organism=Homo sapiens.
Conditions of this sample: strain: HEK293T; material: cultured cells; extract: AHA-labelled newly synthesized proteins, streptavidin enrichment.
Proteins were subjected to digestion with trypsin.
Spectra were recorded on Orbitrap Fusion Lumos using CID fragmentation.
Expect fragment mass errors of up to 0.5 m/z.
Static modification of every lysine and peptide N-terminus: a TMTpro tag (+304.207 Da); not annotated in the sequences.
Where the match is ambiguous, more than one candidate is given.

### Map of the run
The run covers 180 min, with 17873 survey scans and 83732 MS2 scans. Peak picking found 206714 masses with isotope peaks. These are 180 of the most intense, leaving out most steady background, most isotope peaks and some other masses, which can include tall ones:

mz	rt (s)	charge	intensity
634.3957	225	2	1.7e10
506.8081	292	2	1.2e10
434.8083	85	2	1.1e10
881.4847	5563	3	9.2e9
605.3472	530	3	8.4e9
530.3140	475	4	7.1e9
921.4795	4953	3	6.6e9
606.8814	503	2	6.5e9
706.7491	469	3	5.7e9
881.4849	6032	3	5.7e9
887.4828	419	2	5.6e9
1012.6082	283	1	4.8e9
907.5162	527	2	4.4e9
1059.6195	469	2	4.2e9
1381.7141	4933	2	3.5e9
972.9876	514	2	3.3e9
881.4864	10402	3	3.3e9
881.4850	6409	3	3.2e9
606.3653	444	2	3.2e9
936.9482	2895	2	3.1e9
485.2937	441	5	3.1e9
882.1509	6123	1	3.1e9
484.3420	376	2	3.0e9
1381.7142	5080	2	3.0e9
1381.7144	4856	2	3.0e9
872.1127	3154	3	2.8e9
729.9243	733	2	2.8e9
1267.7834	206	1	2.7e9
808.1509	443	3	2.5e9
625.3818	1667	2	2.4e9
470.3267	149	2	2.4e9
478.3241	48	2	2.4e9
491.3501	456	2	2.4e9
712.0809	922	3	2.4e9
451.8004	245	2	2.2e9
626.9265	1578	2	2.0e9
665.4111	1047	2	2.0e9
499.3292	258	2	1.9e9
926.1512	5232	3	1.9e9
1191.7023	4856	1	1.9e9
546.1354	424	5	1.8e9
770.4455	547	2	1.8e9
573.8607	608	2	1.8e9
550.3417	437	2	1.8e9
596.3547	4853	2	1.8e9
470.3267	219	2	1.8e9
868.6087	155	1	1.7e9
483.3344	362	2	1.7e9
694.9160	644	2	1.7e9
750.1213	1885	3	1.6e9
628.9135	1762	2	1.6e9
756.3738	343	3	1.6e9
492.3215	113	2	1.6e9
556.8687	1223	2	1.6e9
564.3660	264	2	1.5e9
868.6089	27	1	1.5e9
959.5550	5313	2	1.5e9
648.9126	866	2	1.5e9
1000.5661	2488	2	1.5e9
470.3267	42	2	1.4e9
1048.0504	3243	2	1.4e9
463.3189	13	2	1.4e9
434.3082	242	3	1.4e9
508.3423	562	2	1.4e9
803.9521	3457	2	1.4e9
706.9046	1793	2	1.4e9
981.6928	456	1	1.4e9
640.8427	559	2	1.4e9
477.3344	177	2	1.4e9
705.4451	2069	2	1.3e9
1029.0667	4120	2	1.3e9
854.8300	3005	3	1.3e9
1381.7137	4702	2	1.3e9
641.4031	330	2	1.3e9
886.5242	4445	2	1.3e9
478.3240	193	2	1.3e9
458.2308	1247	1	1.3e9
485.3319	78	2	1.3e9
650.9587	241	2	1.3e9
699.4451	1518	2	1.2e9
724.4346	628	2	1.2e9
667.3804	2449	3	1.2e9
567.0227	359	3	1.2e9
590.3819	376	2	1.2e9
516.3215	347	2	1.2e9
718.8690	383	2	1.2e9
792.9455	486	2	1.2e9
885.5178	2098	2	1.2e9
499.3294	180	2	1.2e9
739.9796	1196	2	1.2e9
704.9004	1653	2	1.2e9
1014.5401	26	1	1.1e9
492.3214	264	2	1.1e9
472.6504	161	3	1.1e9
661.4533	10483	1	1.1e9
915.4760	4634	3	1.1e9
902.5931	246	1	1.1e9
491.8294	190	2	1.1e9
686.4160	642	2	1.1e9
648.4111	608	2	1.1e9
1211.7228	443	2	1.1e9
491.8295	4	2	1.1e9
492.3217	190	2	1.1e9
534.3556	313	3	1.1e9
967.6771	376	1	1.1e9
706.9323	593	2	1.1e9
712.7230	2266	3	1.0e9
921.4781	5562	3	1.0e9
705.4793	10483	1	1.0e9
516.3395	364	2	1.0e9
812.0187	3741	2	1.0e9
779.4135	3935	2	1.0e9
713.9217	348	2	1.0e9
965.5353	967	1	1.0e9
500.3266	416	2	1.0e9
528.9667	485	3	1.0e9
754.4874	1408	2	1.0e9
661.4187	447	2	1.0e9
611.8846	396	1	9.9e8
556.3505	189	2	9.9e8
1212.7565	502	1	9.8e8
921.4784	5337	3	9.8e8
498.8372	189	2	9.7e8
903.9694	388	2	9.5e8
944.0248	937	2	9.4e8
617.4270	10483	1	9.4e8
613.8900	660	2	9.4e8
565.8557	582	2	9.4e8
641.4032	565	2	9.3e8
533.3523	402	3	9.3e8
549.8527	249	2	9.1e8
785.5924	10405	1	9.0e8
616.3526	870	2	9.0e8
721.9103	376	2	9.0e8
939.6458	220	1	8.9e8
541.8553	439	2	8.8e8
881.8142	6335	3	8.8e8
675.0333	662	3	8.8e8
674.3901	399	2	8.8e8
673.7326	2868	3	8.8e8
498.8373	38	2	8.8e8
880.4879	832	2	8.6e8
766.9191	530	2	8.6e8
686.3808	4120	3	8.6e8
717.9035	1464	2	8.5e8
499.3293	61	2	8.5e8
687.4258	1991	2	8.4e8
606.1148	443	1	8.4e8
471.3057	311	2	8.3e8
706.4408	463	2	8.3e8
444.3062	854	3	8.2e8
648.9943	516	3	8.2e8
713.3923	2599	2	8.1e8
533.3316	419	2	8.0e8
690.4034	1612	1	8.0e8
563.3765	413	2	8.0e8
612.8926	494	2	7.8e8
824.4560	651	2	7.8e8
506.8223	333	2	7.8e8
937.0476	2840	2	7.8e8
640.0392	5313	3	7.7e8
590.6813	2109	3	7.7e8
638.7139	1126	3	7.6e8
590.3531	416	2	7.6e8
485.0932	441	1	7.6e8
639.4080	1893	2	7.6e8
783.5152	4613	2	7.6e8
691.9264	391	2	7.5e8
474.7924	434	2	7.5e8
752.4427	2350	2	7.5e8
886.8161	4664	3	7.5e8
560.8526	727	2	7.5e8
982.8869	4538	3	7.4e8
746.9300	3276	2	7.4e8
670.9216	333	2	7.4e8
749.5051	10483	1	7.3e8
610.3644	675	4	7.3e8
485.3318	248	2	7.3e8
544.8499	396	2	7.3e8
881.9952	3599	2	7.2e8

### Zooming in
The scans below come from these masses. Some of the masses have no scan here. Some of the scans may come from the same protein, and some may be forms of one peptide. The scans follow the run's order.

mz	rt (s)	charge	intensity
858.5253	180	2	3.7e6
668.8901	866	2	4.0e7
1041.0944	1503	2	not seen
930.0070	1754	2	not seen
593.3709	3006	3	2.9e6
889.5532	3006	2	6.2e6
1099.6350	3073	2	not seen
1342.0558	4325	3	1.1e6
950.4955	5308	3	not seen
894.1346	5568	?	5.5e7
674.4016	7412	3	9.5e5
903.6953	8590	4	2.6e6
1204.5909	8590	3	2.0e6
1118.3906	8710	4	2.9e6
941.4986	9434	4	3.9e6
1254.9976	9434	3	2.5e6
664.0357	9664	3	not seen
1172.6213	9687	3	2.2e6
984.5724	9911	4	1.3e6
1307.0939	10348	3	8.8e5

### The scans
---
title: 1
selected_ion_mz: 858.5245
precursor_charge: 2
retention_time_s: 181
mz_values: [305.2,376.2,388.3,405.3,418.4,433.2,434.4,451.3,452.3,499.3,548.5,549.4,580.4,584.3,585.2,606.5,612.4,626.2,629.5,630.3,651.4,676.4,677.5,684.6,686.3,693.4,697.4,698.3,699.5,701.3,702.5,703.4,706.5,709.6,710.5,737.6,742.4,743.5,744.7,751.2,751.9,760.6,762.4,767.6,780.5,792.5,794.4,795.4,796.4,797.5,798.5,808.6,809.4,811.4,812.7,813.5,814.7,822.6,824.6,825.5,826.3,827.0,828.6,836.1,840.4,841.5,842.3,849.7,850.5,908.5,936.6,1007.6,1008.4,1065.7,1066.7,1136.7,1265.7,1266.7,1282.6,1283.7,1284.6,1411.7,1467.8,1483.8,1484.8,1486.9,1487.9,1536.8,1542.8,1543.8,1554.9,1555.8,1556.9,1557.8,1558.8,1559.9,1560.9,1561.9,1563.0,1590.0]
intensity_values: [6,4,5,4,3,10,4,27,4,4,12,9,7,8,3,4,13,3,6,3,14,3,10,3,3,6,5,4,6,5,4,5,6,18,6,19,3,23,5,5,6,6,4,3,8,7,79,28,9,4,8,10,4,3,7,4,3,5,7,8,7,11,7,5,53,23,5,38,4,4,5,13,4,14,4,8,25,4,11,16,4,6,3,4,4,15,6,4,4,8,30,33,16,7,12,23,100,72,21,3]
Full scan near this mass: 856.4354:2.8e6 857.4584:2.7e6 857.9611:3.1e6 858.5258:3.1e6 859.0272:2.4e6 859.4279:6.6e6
Match: KAAGAEEK, probability 0.90
Ion assignments: y1-H2O+ (433.2), y1-H2O+ isotope (434.4), y1+ (451.3), y1+ isotope (452.3), y2+ (580.4), a1+ (709.6), b1+ (737.6), y4-H2O+ (762.4), b2+ (808.6), b2+ isotope (809.4), prec-H2O++ (849.7), y6+ (908.5), b4+ (936.6), b5+ (1007.6), b5+ isotope (1008.4), b6+ (1136.7), b7+ (1265.7), b7+ isotope (1266.7)

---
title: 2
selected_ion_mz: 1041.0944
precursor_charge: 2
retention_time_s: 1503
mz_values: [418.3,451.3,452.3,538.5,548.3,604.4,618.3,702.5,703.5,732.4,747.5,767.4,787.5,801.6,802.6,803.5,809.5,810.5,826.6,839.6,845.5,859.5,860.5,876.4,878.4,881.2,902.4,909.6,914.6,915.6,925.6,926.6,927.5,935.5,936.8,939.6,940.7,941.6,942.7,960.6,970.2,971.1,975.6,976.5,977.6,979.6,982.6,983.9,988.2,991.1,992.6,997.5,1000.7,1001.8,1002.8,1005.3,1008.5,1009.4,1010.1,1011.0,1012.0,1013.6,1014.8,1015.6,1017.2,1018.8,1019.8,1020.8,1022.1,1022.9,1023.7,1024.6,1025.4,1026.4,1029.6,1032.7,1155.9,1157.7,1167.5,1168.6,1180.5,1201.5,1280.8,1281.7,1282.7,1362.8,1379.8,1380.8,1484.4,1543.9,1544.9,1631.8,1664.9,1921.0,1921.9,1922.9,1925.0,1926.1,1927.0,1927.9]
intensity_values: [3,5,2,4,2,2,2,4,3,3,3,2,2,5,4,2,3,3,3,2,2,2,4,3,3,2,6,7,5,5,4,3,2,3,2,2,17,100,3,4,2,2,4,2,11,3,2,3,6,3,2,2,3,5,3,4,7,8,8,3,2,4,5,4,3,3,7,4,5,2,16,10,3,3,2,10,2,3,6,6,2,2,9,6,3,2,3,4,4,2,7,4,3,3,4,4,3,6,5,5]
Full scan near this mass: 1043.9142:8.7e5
Match: IANVVINQSANDSK, probability 0.90
Ion assignments: b1+ (418.3), y1+ (451.3), y2+ (538.5), b4+ (702.5), y4+ (767.4), b5+ (801.6), b6+ (914.6), y6+ (925.6), y8+ (1167.5), y9+ (1280.8), y9+ isotope (1281.7), y10-NH3+ (1362.8), y10+ (1379.8), b12+ (1543.9)

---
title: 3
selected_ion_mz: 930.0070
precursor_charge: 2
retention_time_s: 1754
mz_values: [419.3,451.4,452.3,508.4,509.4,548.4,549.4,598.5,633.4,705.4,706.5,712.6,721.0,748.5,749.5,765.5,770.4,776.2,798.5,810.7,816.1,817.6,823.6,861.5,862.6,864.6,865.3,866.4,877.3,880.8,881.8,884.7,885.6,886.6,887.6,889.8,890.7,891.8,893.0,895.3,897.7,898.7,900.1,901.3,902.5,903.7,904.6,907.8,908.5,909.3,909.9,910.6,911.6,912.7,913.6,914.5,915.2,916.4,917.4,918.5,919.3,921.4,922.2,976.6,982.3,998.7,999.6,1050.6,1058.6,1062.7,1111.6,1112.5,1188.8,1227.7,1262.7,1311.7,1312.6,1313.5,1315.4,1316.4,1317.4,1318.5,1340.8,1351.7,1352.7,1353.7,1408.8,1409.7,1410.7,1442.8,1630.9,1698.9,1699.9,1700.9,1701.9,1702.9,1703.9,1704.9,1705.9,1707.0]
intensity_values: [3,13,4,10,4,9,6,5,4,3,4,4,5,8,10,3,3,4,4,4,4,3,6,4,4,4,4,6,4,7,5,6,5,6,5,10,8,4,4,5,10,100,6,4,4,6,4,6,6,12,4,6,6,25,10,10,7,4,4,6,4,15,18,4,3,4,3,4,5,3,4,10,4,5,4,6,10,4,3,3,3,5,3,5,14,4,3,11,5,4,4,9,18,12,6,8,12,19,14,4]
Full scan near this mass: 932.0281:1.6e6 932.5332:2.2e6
Match: NTIDINNFDGK, probability 0.90
Ion assignments: b1+ (419.3), y1+ (451.4), y1+ isotope (452.3), y2+ (508.4), y2+ isotope (509.4), b3+ (633.4), b4+ (748.5), y4+ (770.4), b5+ (861.5), y6+ (998.7), y7+ (1111.6), b9+ (1351.7), b10+ (1408.8)

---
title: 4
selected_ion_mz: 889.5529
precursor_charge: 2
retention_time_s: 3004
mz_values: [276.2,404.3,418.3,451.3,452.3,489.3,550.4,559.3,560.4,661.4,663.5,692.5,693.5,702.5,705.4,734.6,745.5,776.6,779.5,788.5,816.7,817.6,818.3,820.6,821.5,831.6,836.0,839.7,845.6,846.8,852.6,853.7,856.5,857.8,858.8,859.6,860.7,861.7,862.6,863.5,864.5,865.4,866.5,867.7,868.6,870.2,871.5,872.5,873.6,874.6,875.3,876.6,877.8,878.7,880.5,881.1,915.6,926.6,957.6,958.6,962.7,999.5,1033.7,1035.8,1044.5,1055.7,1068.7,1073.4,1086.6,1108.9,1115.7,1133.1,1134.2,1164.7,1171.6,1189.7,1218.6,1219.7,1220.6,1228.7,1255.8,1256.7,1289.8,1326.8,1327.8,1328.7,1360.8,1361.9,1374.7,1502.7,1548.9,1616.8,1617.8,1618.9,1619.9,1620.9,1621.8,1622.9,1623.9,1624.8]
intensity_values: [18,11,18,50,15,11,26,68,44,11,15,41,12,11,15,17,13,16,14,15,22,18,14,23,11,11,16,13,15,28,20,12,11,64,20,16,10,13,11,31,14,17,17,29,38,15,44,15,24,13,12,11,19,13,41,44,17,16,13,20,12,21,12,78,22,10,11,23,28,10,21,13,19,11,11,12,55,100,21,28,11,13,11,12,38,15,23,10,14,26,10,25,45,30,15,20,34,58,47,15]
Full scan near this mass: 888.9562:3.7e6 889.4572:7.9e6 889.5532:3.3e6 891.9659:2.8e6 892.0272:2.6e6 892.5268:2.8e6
Match: IAAGQAVEAIVK, probability 0.99
Ion assignments: b1+ (418.3), y1+ (451.3), y1+ isotope (452.3), b2+ (489.3), y2+ (550.4), y3+ (663.5), y4+ (734.6), b5+ (745.5), a6+ (788.5), y5+ (863.5), y5+ isotope (864.5), prec-H2O++ (880.5), b7+ (915.6), y6+ (962.7), y7+ (1033.7), b8+ (1044.5), b9+ (1115.7), y9+ (1218.6), b10+ (1228.7), y10+ (1289.8), b11+ (1327.8), b11+ isotope (1328.7), y11+ (1360.8), y11+ isotope (1361.9)

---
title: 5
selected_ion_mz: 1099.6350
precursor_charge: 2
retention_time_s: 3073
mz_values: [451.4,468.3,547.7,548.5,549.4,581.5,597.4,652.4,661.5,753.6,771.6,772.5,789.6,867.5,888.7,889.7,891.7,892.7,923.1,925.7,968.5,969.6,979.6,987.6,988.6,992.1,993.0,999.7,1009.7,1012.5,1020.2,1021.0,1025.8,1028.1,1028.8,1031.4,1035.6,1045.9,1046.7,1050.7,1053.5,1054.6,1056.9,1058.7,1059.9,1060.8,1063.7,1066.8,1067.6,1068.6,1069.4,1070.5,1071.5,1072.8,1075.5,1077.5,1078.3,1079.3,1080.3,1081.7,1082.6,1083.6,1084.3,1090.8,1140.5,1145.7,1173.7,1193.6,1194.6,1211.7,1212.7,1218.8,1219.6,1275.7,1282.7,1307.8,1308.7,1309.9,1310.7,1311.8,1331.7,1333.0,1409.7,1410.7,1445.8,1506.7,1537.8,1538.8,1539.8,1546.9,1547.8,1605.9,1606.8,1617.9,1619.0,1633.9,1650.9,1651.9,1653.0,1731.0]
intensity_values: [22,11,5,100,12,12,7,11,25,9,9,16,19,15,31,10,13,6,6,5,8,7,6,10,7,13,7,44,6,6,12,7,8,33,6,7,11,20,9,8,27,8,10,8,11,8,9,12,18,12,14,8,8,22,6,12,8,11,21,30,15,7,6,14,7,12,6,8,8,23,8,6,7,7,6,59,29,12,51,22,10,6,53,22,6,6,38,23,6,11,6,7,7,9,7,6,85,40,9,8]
Match: YIATNGESAVVQLPK, probability 0.99
Ion assignments: y1+ (451.4), b1+ (468.3), y2+ (548.5), y2+ isotope (549.4), b2+ (581.5), b3+ (652.4), y3+ (661.5), b4+ (753.6), y4-H2O+ (771.6), y4-NH3+ (772.5), y4+ (789.6), b5+ (867.5), y5+ (888.7), y5+ isotope (889.7), y6+ (987.6), y6+ isotope (988.6), b7-H2O+ (1035.6), b7+ (1053.5), b7+ isotope (1054.6), y7+ (1058.7), prec-H2O++ (1090.8), b8+ (1140.5), y8+ (1145.7), b9-H2O+ (1193.6), b9+ (1211.7), b9+ isotope (1212.7), a10+ (1282.7), b10+ (1310.7), b10+ isotope (1311.8), y10+ (1331.7), b11+ (1409.7), b11+ isotope (1410.7), y11+ (1445.8), b12+ (1537.8), b12+ isotope (1538.8), y12+ (1546.9), y12+ isotope (1547.8), y13+ (1617.9), y13+ isotope (1619.0), b13-NH3+ (1633.9), b13+ (1650.9), b13+ isotope (1651.9)

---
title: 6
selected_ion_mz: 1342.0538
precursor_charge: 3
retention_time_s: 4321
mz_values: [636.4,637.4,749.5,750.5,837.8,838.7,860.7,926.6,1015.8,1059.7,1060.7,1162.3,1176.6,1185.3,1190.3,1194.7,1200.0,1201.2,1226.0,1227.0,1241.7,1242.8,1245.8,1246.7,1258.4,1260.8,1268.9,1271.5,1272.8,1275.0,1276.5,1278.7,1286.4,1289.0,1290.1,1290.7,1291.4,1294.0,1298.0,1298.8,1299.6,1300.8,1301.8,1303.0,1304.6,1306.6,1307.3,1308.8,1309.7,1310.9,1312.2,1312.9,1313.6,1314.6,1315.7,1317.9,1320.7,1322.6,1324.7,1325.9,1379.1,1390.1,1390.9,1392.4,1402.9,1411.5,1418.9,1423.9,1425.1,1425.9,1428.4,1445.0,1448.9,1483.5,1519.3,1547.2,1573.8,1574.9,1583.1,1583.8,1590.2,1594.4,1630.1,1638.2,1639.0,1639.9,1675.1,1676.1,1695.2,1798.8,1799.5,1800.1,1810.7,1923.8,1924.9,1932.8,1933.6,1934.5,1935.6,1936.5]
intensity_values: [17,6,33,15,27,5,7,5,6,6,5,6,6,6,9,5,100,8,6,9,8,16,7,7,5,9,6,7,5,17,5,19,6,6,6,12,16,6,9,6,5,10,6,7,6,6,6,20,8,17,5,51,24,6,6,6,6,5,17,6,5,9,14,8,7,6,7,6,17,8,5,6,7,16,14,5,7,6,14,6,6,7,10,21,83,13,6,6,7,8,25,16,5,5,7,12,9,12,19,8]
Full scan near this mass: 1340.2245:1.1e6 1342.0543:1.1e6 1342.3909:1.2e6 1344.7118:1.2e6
Match: TVMIPGPQ(+0.98)LKPEEEYEEAQGEAQKPQLA, probability 0.75; else TVMIPGPQLKPEEEYEEAQ(+0.98)GEAQKPQLA, probability 0.05
Too few site-determining ions to place the modification firmly.
Ion assignments (best match): b3+ (636.4), b3+ isotope (637.4), b4+ (749.5), b4+ isotope (750.5), y5+ (860.7), y7+ (1059.7), b24+++ (1200.0), b9+ (1242.8), y9+ (1245.8), y9+ isotope (1246.7), b26+++ (1275.0), b17++ (1290.7), b19++ (1390.1), b20++ (1418.9), y11+ (1445.0), b21++ (1483.5), b23++ (1583.1), y24++ (1638.2), b10+ (1675.1), b10+ isotope (1676.1)

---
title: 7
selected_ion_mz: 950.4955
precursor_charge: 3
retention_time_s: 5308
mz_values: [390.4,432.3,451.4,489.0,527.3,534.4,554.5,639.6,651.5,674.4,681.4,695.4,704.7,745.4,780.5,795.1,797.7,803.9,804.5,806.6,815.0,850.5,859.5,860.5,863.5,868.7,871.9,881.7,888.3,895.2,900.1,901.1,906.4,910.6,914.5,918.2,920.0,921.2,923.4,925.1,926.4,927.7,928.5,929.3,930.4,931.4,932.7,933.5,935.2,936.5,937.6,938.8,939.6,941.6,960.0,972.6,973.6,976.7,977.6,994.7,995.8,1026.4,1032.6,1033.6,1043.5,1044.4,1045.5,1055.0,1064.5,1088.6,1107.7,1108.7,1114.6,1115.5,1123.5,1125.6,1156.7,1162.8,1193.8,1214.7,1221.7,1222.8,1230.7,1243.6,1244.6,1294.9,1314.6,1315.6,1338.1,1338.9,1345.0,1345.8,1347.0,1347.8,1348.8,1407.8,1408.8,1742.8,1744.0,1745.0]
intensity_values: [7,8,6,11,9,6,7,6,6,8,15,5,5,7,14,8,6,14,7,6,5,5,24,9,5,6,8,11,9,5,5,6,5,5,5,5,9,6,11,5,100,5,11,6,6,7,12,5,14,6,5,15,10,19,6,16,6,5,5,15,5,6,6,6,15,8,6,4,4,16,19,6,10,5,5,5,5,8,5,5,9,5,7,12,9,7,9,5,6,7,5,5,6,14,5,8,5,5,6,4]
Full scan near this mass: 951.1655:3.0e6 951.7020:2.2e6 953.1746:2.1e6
Match: GTAFVTLLNGEQAEAAINAFHQSR, probability 0.99
Ion assignments: y3+ (390.4), y4+ (527.3), b3+ (534.4), y5+ (674.4), b4+ (681.4), y6+ (745.4), b5+ (780.5), b13++ (803.9), y15++ (815.0), y7+ (859.5), y7+ isotope (860.5), b14++ (868.7), y16++ (871.9), b6+ (881.7), y17++ (928.5), y8+ (972.6), y8+ isotope (973.6), b7+ (994.7), b7+ isotope (995.8), y9+ (1043.5), y9+ isotope (1044.4), b19++ (1088.6), b8+ (1107.7), b8+ isotope (1108.7), y10+ (1114.6), y10+ isotope (1115.5), b9+ (1221.7), b9+ isotope (1222.8), b21++ (1230.7), y11+ (1243.6), b22++ (1294.9), y12+ (1314.6), y12+ isotope (1315.6), b11+ (1407.8), b11+ isotope (1408.8), y16+ (1742.8), y16+ isotope (1744.0)

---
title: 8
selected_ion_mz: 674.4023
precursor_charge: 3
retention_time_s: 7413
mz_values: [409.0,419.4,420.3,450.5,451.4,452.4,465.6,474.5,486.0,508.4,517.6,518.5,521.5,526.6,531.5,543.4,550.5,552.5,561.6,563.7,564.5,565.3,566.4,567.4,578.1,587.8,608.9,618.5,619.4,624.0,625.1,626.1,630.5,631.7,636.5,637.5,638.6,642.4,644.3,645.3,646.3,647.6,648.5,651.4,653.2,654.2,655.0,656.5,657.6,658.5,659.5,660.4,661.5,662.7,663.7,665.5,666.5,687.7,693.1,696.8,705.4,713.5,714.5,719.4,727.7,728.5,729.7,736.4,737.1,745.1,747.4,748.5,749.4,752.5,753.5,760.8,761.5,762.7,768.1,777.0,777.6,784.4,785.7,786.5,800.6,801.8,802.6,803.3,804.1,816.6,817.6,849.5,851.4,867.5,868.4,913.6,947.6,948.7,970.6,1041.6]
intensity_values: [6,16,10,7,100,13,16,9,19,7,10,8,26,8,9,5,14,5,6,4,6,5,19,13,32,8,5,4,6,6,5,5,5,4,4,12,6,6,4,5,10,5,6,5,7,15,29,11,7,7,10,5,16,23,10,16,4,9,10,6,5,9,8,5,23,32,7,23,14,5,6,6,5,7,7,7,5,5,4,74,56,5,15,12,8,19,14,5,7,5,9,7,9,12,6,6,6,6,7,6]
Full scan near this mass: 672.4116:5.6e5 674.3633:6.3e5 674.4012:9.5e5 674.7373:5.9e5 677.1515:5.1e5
Match: VLPWLGAIDDSVK, probability 0.90
Ion assignments: y1+ (451.4), y1+ isotope (452.4), b6++ (486.0), b2+ or y7-H2O++ (517.6), b7++ (521.5), y7++ (526.6), y2+ (550.5), b8++ (578.1), y3+ (637.5), y3+ isotope (638.6), b10++ (693.1), b11-H2O++ (727.7), b11++ (736.4), y4+ (752.5), b12-H2O++ (777.0), b4+ (800.6), y5+ (867.5), y5+ isotope (868.4), b5+ (913.6), b6+ (970.6), b7+ (1041.6)

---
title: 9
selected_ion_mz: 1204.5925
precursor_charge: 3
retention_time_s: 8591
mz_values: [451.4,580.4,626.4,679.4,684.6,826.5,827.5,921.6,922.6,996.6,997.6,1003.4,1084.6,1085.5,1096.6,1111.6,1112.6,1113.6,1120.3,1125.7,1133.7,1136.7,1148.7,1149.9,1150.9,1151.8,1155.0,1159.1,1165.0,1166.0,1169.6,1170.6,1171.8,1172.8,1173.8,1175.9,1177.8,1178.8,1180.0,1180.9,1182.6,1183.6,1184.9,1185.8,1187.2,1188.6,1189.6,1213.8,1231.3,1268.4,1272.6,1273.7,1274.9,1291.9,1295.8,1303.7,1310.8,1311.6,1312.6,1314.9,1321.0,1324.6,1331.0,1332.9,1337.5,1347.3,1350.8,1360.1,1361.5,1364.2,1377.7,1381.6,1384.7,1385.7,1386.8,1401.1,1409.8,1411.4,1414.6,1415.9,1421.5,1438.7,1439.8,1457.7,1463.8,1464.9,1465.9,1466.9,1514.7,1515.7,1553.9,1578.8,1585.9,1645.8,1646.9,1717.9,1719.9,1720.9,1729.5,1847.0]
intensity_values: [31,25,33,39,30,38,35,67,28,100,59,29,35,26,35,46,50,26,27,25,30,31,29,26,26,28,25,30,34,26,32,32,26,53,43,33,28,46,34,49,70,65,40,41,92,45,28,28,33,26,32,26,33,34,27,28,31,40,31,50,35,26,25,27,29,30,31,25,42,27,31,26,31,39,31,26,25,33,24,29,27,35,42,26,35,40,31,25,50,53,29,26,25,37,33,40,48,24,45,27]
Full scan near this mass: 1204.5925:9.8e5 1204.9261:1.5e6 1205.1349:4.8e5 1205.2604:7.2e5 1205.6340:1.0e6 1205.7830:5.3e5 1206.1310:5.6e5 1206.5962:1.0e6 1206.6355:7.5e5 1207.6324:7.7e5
Match: GFAVLEYETAEMAEEAQQQADGLSLGGSHLR, probability 0.99
Ion assignments: b3+ (580.4), y6+ (626.4), b4+ (679.4), y8+ (826.5), b6+ (921.6), b6+ isotope (922.6), y10+ (996.6), y10+ isotope (997.6), b7+ (1084.6), b7+ isotope (1085.5), y11+ (1111.6), b18++ (1151.8), y12+ (1182.6), y12+ isotope (1183.6), b8+ (1213.8), y13+ (1310.8), b9+ (1314.9), b10+ (1385.7), b10+ isotope (1386.8), y14+ (1438.7), b11+ (1514.7), b11+ isotope (1515.7), b12+ (1645.8), b12+ isotope (1646.9)

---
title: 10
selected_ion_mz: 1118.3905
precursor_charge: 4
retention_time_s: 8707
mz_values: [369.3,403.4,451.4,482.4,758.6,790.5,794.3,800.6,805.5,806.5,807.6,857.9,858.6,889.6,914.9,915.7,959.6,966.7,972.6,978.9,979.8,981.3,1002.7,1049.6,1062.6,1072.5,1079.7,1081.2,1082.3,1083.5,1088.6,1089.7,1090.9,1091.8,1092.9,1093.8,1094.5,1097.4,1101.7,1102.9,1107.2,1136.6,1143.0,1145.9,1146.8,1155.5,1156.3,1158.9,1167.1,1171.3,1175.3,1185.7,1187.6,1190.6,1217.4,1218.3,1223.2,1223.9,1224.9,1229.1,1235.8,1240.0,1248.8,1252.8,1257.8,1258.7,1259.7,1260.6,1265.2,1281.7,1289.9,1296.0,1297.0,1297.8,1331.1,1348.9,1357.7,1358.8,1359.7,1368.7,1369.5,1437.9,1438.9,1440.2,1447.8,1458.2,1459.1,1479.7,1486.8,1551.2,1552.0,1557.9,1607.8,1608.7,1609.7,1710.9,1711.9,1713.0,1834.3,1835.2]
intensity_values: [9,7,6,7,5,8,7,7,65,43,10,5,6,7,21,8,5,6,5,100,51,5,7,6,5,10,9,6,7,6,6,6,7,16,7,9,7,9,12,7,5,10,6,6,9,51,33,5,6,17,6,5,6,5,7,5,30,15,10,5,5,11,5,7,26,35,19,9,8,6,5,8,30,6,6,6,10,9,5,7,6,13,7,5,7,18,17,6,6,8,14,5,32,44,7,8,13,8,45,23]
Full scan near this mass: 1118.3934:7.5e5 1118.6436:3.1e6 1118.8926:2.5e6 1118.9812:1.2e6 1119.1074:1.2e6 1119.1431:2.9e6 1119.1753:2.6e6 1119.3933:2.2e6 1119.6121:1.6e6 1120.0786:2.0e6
Match: KPGILGDSPLGALQPGAQPANPLLGELPAGGGLPPELPPR, probability 0.90
Ion assignments: y3+ (369.3), y7++ (403.4), y4+ (482.4), y7+ (805.5), b13++ (914.9), b14++ (978.9), y11-NH3+ or y22-H2O++ (1072.5), y23-H2O++ (1136.6), y23++ (1145.9), b18++ (1155.5), y13+ (1257.8), b7+ (1289.9), b21++ (1296.0), b24++ (1458.2), b26++ (1551.2), b27++ (1607.8)

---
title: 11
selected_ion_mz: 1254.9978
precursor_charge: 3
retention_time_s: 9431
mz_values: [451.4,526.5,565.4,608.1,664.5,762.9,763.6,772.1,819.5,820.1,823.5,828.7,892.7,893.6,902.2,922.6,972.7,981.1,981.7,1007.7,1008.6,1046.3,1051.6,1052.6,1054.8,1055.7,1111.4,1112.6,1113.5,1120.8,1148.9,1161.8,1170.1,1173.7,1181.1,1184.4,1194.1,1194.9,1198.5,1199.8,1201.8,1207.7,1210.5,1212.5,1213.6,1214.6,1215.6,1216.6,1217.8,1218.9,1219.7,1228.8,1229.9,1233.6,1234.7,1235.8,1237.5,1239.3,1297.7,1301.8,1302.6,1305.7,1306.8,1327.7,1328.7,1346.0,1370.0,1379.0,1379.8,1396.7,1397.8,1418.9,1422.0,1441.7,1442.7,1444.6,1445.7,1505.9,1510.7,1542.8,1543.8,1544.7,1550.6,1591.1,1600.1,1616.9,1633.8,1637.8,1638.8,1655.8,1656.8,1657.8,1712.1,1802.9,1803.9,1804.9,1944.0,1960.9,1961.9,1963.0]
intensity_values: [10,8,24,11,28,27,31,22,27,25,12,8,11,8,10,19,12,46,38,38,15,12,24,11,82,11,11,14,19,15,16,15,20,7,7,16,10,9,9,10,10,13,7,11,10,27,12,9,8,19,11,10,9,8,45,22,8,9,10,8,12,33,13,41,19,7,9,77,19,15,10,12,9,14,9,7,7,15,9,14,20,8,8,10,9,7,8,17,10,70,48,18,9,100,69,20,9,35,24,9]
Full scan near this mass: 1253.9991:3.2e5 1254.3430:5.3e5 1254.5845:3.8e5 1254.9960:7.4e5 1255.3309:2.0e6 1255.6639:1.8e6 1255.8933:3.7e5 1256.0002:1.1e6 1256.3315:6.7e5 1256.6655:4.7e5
Match: ADFNAVEYINTLFPTEQSLANIDEVVNK, probability 0.99
Ion assignments: y1+ (451.4), b7++ (526.5), y2+ (565.4), y3+ (664.5), y4+ (763.6), b5+ (823.5), b12++ (828.7), y5+ (892.7), y5+ isotope (893.6), b6+ (922.6), y15++ (981.1), y6+ (1007.7), y6+ isotope (1008.6), b7+ (1051.6), b7+ isotope (1052.6), y16++ (1054.8), y17++ (1111.4), y7+ or b17-H2O++ (1120.8), y18++ (1161.8), b8+ (1214.6), b8+ isotope (1215.6), y19++ (1218.9), y8+ (1234.7), y8+ isotope (1235.8), y9+ (1305.7), y9+ isotope (1306.8), b9+ (1327.7), b9+ isotope (1328.7), b22++ (1379.0), y10+ (1418.9), b10+ (1441.7), b10+ isotope (1442.7), y11+ (1505.9), b11+ (1542.8), b25++ (1550.6), b26-H2O++ (1591.1), b26++ (1600.1), y12-NH3+ (1616.9), y12+ (1633.8), b12-H2O+ (1637.8), b12+ (1655.8), b12+ isotope (1656.8), b13+ (1802.9), b13+ isotope (1803.9), y15+ (1960.9), y15+ isotope (1961.9)

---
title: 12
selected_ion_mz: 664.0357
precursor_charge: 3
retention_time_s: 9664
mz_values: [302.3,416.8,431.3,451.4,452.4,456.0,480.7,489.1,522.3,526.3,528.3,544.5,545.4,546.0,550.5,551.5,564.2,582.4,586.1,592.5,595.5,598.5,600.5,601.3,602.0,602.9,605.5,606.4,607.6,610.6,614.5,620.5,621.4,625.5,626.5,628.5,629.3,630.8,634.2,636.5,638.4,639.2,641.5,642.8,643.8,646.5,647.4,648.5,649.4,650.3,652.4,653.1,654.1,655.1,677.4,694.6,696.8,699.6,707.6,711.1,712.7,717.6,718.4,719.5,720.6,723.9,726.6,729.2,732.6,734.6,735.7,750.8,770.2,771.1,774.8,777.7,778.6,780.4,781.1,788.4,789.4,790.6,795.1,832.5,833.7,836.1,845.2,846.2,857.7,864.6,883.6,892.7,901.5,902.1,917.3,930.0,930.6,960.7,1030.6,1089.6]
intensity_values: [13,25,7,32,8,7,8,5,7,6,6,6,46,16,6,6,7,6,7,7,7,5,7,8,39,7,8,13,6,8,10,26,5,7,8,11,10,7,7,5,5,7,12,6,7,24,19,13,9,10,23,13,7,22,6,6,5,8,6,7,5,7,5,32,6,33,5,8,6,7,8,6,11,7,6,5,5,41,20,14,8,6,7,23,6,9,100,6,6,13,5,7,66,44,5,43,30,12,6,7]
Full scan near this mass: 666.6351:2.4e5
Match: ETALLQELEDLELGI, probability 0.90
Ion assignments: y3+ (302.3), y4+ (431.3), b7++ (545.4), b8++ (602.0), b3+ (606.4), y6-H2O+ (641.5), b4+ (719.5), b4+ isotope (720.6), b10++ (723.9), b11++ (780.4), y7+ (788.4), y7+ isotope (789.4), b5+ (832.5), b5+ isotope (833.7), b12-H2O++ (836.1), b12++ (845.2), y8+ or b13++ (901.5), b14++ (930.0), b6+ (960.7), y9+ (1030.6), b7+ (1089.6)

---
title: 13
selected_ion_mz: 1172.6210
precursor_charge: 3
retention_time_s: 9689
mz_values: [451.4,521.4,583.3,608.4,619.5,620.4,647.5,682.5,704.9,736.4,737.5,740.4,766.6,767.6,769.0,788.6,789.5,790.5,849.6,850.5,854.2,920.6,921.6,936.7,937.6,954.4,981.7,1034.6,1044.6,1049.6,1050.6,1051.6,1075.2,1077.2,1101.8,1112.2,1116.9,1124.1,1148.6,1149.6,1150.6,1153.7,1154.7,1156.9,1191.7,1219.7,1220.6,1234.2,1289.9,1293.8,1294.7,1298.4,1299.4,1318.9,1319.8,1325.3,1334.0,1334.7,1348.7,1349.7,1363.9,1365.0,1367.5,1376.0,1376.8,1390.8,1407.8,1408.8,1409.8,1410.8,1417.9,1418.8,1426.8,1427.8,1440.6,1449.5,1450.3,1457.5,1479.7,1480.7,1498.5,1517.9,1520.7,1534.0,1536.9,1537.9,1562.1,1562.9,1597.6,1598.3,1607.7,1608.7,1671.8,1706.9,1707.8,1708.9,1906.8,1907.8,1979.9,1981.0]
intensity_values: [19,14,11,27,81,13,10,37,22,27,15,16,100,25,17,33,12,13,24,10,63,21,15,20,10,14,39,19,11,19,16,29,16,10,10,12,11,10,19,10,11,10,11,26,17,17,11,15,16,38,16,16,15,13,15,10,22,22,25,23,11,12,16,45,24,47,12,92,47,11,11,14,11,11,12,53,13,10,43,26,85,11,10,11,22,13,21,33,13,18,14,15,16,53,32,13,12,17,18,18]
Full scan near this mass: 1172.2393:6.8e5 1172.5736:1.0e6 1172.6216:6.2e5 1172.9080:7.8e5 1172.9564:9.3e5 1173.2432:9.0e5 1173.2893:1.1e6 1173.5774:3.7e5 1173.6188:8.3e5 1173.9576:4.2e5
Match: YDVPSNAELWQVSWQPFLDGIFPAK, probability 0.99
Ion assignments: y1+ (451.4), b2+ (583.3), y3+ (619.5), y3+ isotope (620.4), b3+ (682.5), y10++ (704.9), y4+ (766.6), y4+ isotope (767.6), y11++ (769.0), b12++ (854.2), y6+ (936.7), y6+ isotope (937.6), b14-H2O++ (981.7), b7-NH3+ or y7-NH3+ (1034.6), y7+ or b7+ (1051.6), y16++ (1112.2), b9+ (1293.8), b21++ (1376.0), y10+ (1408.8), y10+ isotope (1409.8), y22++ (1417.9), b22++ (1449.5), b10+ (1479.7), b10+ isotope (1480.7), y11+ (1536.9), y11+ isotope (1537.9), b12+ (1706.9), b12+ isotope (1707.8)

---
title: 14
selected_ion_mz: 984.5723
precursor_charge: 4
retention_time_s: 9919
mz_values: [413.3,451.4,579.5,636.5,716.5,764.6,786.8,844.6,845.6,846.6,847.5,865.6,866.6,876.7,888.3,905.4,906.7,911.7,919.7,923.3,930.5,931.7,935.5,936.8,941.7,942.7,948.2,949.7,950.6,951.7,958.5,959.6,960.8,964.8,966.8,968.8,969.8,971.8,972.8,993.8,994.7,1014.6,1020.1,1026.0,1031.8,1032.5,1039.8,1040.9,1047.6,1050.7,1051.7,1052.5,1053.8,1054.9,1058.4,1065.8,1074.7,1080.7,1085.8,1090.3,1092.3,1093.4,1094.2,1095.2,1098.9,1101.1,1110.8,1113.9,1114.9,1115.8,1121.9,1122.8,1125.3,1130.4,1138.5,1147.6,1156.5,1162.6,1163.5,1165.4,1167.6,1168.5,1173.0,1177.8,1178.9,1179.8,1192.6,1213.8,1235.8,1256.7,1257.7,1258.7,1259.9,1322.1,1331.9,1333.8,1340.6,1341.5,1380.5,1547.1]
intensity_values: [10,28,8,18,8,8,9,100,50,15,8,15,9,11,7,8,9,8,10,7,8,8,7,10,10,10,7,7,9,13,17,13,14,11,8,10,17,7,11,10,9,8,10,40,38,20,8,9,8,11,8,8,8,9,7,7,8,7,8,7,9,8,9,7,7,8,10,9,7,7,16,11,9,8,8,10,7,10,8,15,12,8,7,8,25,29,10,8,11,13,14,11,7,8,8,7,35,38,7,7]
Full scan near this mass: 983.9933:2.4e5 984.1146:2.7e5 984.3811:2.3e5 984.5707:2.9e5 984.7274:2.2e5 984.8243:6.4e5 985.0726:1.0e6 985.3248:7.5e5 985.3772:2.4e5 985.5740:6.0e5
Match: QGLLGAPPAM(+15.99)PLLNGPALSTALLQLALQTQGQK, probability 0.90
Ion assignments: y1+ (451.4), y2+ (579.5), y3+ (636.5), b4+ (716.5), y4+ (764.6), b6+ (844.6), b6+ isotope (845.6), y5+ (865.6), y5+ isotope (866.6), b7+ (941.7), b20++ (1110.8), y19++ (1121.9), y8+ (1177.8), y20++ (1178.9), b10+ (1256.7), y23++ (1340.6)

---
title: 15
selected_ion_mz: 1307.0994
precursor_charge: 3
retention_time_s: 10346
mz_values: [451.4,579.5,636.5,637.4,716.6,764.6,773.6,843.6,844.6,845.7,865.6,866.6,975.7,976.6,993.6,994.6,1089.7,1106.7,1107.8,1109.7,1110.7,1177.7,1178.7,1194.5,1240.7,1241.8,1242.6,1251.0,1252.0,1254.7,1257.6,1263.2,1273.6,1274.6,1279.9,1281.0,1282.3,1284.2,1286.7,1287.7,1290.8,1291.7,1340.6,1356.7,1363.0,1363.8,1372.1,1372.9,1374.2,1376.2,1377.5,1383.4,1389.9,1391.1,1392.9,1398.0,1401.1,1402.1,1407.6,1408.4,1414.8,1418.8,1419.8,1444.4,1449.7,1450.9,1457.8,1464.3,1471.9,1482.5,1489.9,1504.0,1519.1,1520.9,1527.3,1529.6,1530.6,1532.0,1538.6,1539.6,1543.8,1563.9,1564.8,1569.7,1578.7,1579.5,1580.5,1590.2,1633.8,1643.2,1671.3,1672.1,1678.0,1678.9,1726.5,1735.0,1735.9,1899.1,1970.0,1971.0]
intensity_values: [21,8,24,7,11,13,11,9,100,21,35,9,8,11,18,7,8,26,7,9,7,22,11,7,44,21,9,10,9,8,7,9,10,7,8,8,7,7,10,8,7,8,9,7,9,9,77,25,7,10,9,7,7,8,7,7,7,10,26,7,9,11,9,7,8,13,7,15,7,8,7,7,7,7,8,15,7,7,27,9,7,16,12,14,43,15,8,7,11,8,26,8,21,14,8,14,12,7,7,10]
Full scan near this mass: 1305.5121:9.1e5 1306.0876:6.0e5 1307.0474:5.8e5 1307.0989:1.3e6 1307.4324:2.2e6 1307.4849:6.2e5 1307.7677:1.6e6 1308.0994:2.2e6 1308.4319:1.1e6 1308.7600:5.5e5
Against scan 14, the neutral mass is about 15.98 Da lighter. Recurring here: scan 14's b6+, y1+, y2+, y3+, y4+, y5+, y8+ and y23++. Moved by the same mass: scan 14's b10+ to 1240.7.
Match: QGLLGAPPAMPLLNGPALSTALLQLALQTQGQK, probability 0.90
Ion assignments: y1+ (451.4), y2+ (579.5), y3+ (636.5), y3+ isotope (637.4), b4+ (716.6), y4+ (764.6), b5+ (773.6), b6+ (844.6), b6+ isotope (845.7), y5+ (865.6), y5+ isotope (866.6), y6-H2O+ (975.7), y6+ (993.6), y6+ isotope (994.6), y7-NH3+ (1089.7), y7+ (1106.7), y7+ isotope (1107.8), b9+ (1109.7), b9+ isotope (1110.7), y8+ (1177.7), b10+ (1240.7), b10+ isotope (1241.8), y9+ (1290.8), y22++ (1291.7), y23++ (1340.6), b25-H2O++ (1363.0), b25++ (1372.1), b26++ (1407.6), y10+ (1418.8), y10+ isotope (1419.8), b12+ (1450.9), b27++ (1464.3), y26++ (1489.9), b28-H2O++ (1519.1), y27-H2O++ (1529.6), y11+ (1532.0), y27++ (1538.6), b13+ (1563.9), b13+ isotope (1564.8), b29++ (1578.7), b31++ (1671.3), b14+ (1678.0), b14+ isotope (1678.9), b15+ or b32++ (1735.0)

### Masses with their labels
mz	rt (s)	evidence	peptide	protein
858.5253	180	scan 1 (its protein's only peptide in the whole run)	KAAGAEEK	CBX4 (rests on one peptide)
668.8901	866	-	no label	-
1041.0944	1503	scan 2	IANVVINQSANDSK	BTAF1
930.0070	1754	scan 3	NTIDINNFDGK	BTAF1
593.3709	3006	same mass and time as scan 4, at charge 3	IAAGQAVEAIVK	BTAF1
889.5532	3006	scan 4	IAAGQAVEAIVK	BTAF1
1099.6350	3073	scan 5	YIATNGESAVVQLPK	EIF2A
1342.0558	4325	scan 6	TVMIPGPQ(+0.98)LKPEEEYEEAQGEAQKPQLA (uncertain)	MRPL45, if the peptide is right
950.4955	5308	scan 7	GTAFVTLLNGEQAEAAINAFHQSR	RAVER1
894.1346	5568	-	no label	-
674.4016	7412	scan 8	VLPWLGAIDDSVK	BTAF1
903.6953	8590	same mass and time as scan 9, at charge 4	GFAVLEYETAEMAEEAQQQADGLSLGGSHLR	RAVER1
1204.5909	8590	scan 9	GFAVLEYETAEMAEEAQQQADGLSLGGSHLR	RAVER1
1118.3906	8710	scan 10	KPGILGDSPLGALQPGAQPANPLLGELPAGGGLPPELPPR	RAVER1
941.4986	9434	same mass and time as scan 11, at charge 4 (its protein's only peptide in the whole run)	ADFNAVEYINTLFPTEQSLANIDEVVNK	VPS53 (rests on one peptide)
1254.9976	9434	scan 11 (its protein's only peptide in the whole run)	ADFNAVEYINTLFPTEQSLANIDEVVNK	VPS53 (rests on one peptide)
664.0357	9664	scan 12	ETALLQELEDLELGI	EIF2A
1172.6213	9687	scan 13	YDVPSNAELWQVSWQPFLDGIFPAK	EIF2A
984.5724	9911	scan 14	QGLLGAPPAM(+15.99)PLLNGPALSTALLQLALQTQGQK	RAVER1
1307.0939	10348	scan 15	QGLLGAPPAMPLLNGPALSTALLQLALQTQGQK	RAVER1

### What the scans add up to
- Scans 2, 3, 4 and 8: 4 peptides of TATA-binding protein-associated factor 172 (BTAF1, O14981). These scans cover residues 60-71, 249-262, 1059-1069 and 1149-1161 of its 1849 residues.
- Scans 5, 12 and 13: 3 peptides of Eukaryotic translation initiation factor 2A (EIF2A, Q9BY44). These scans cover residues 258-272, 400-424 and 571-585 of its 585 residues.
- Scans 7, 9, 10, 14 and 15: 4 peptides of Ribonucleoprotein PTB-binding 1 (RAVER1, Q8IY67). These scans cover residues 94-117, 263-293 and 359-431 of its 606 residues.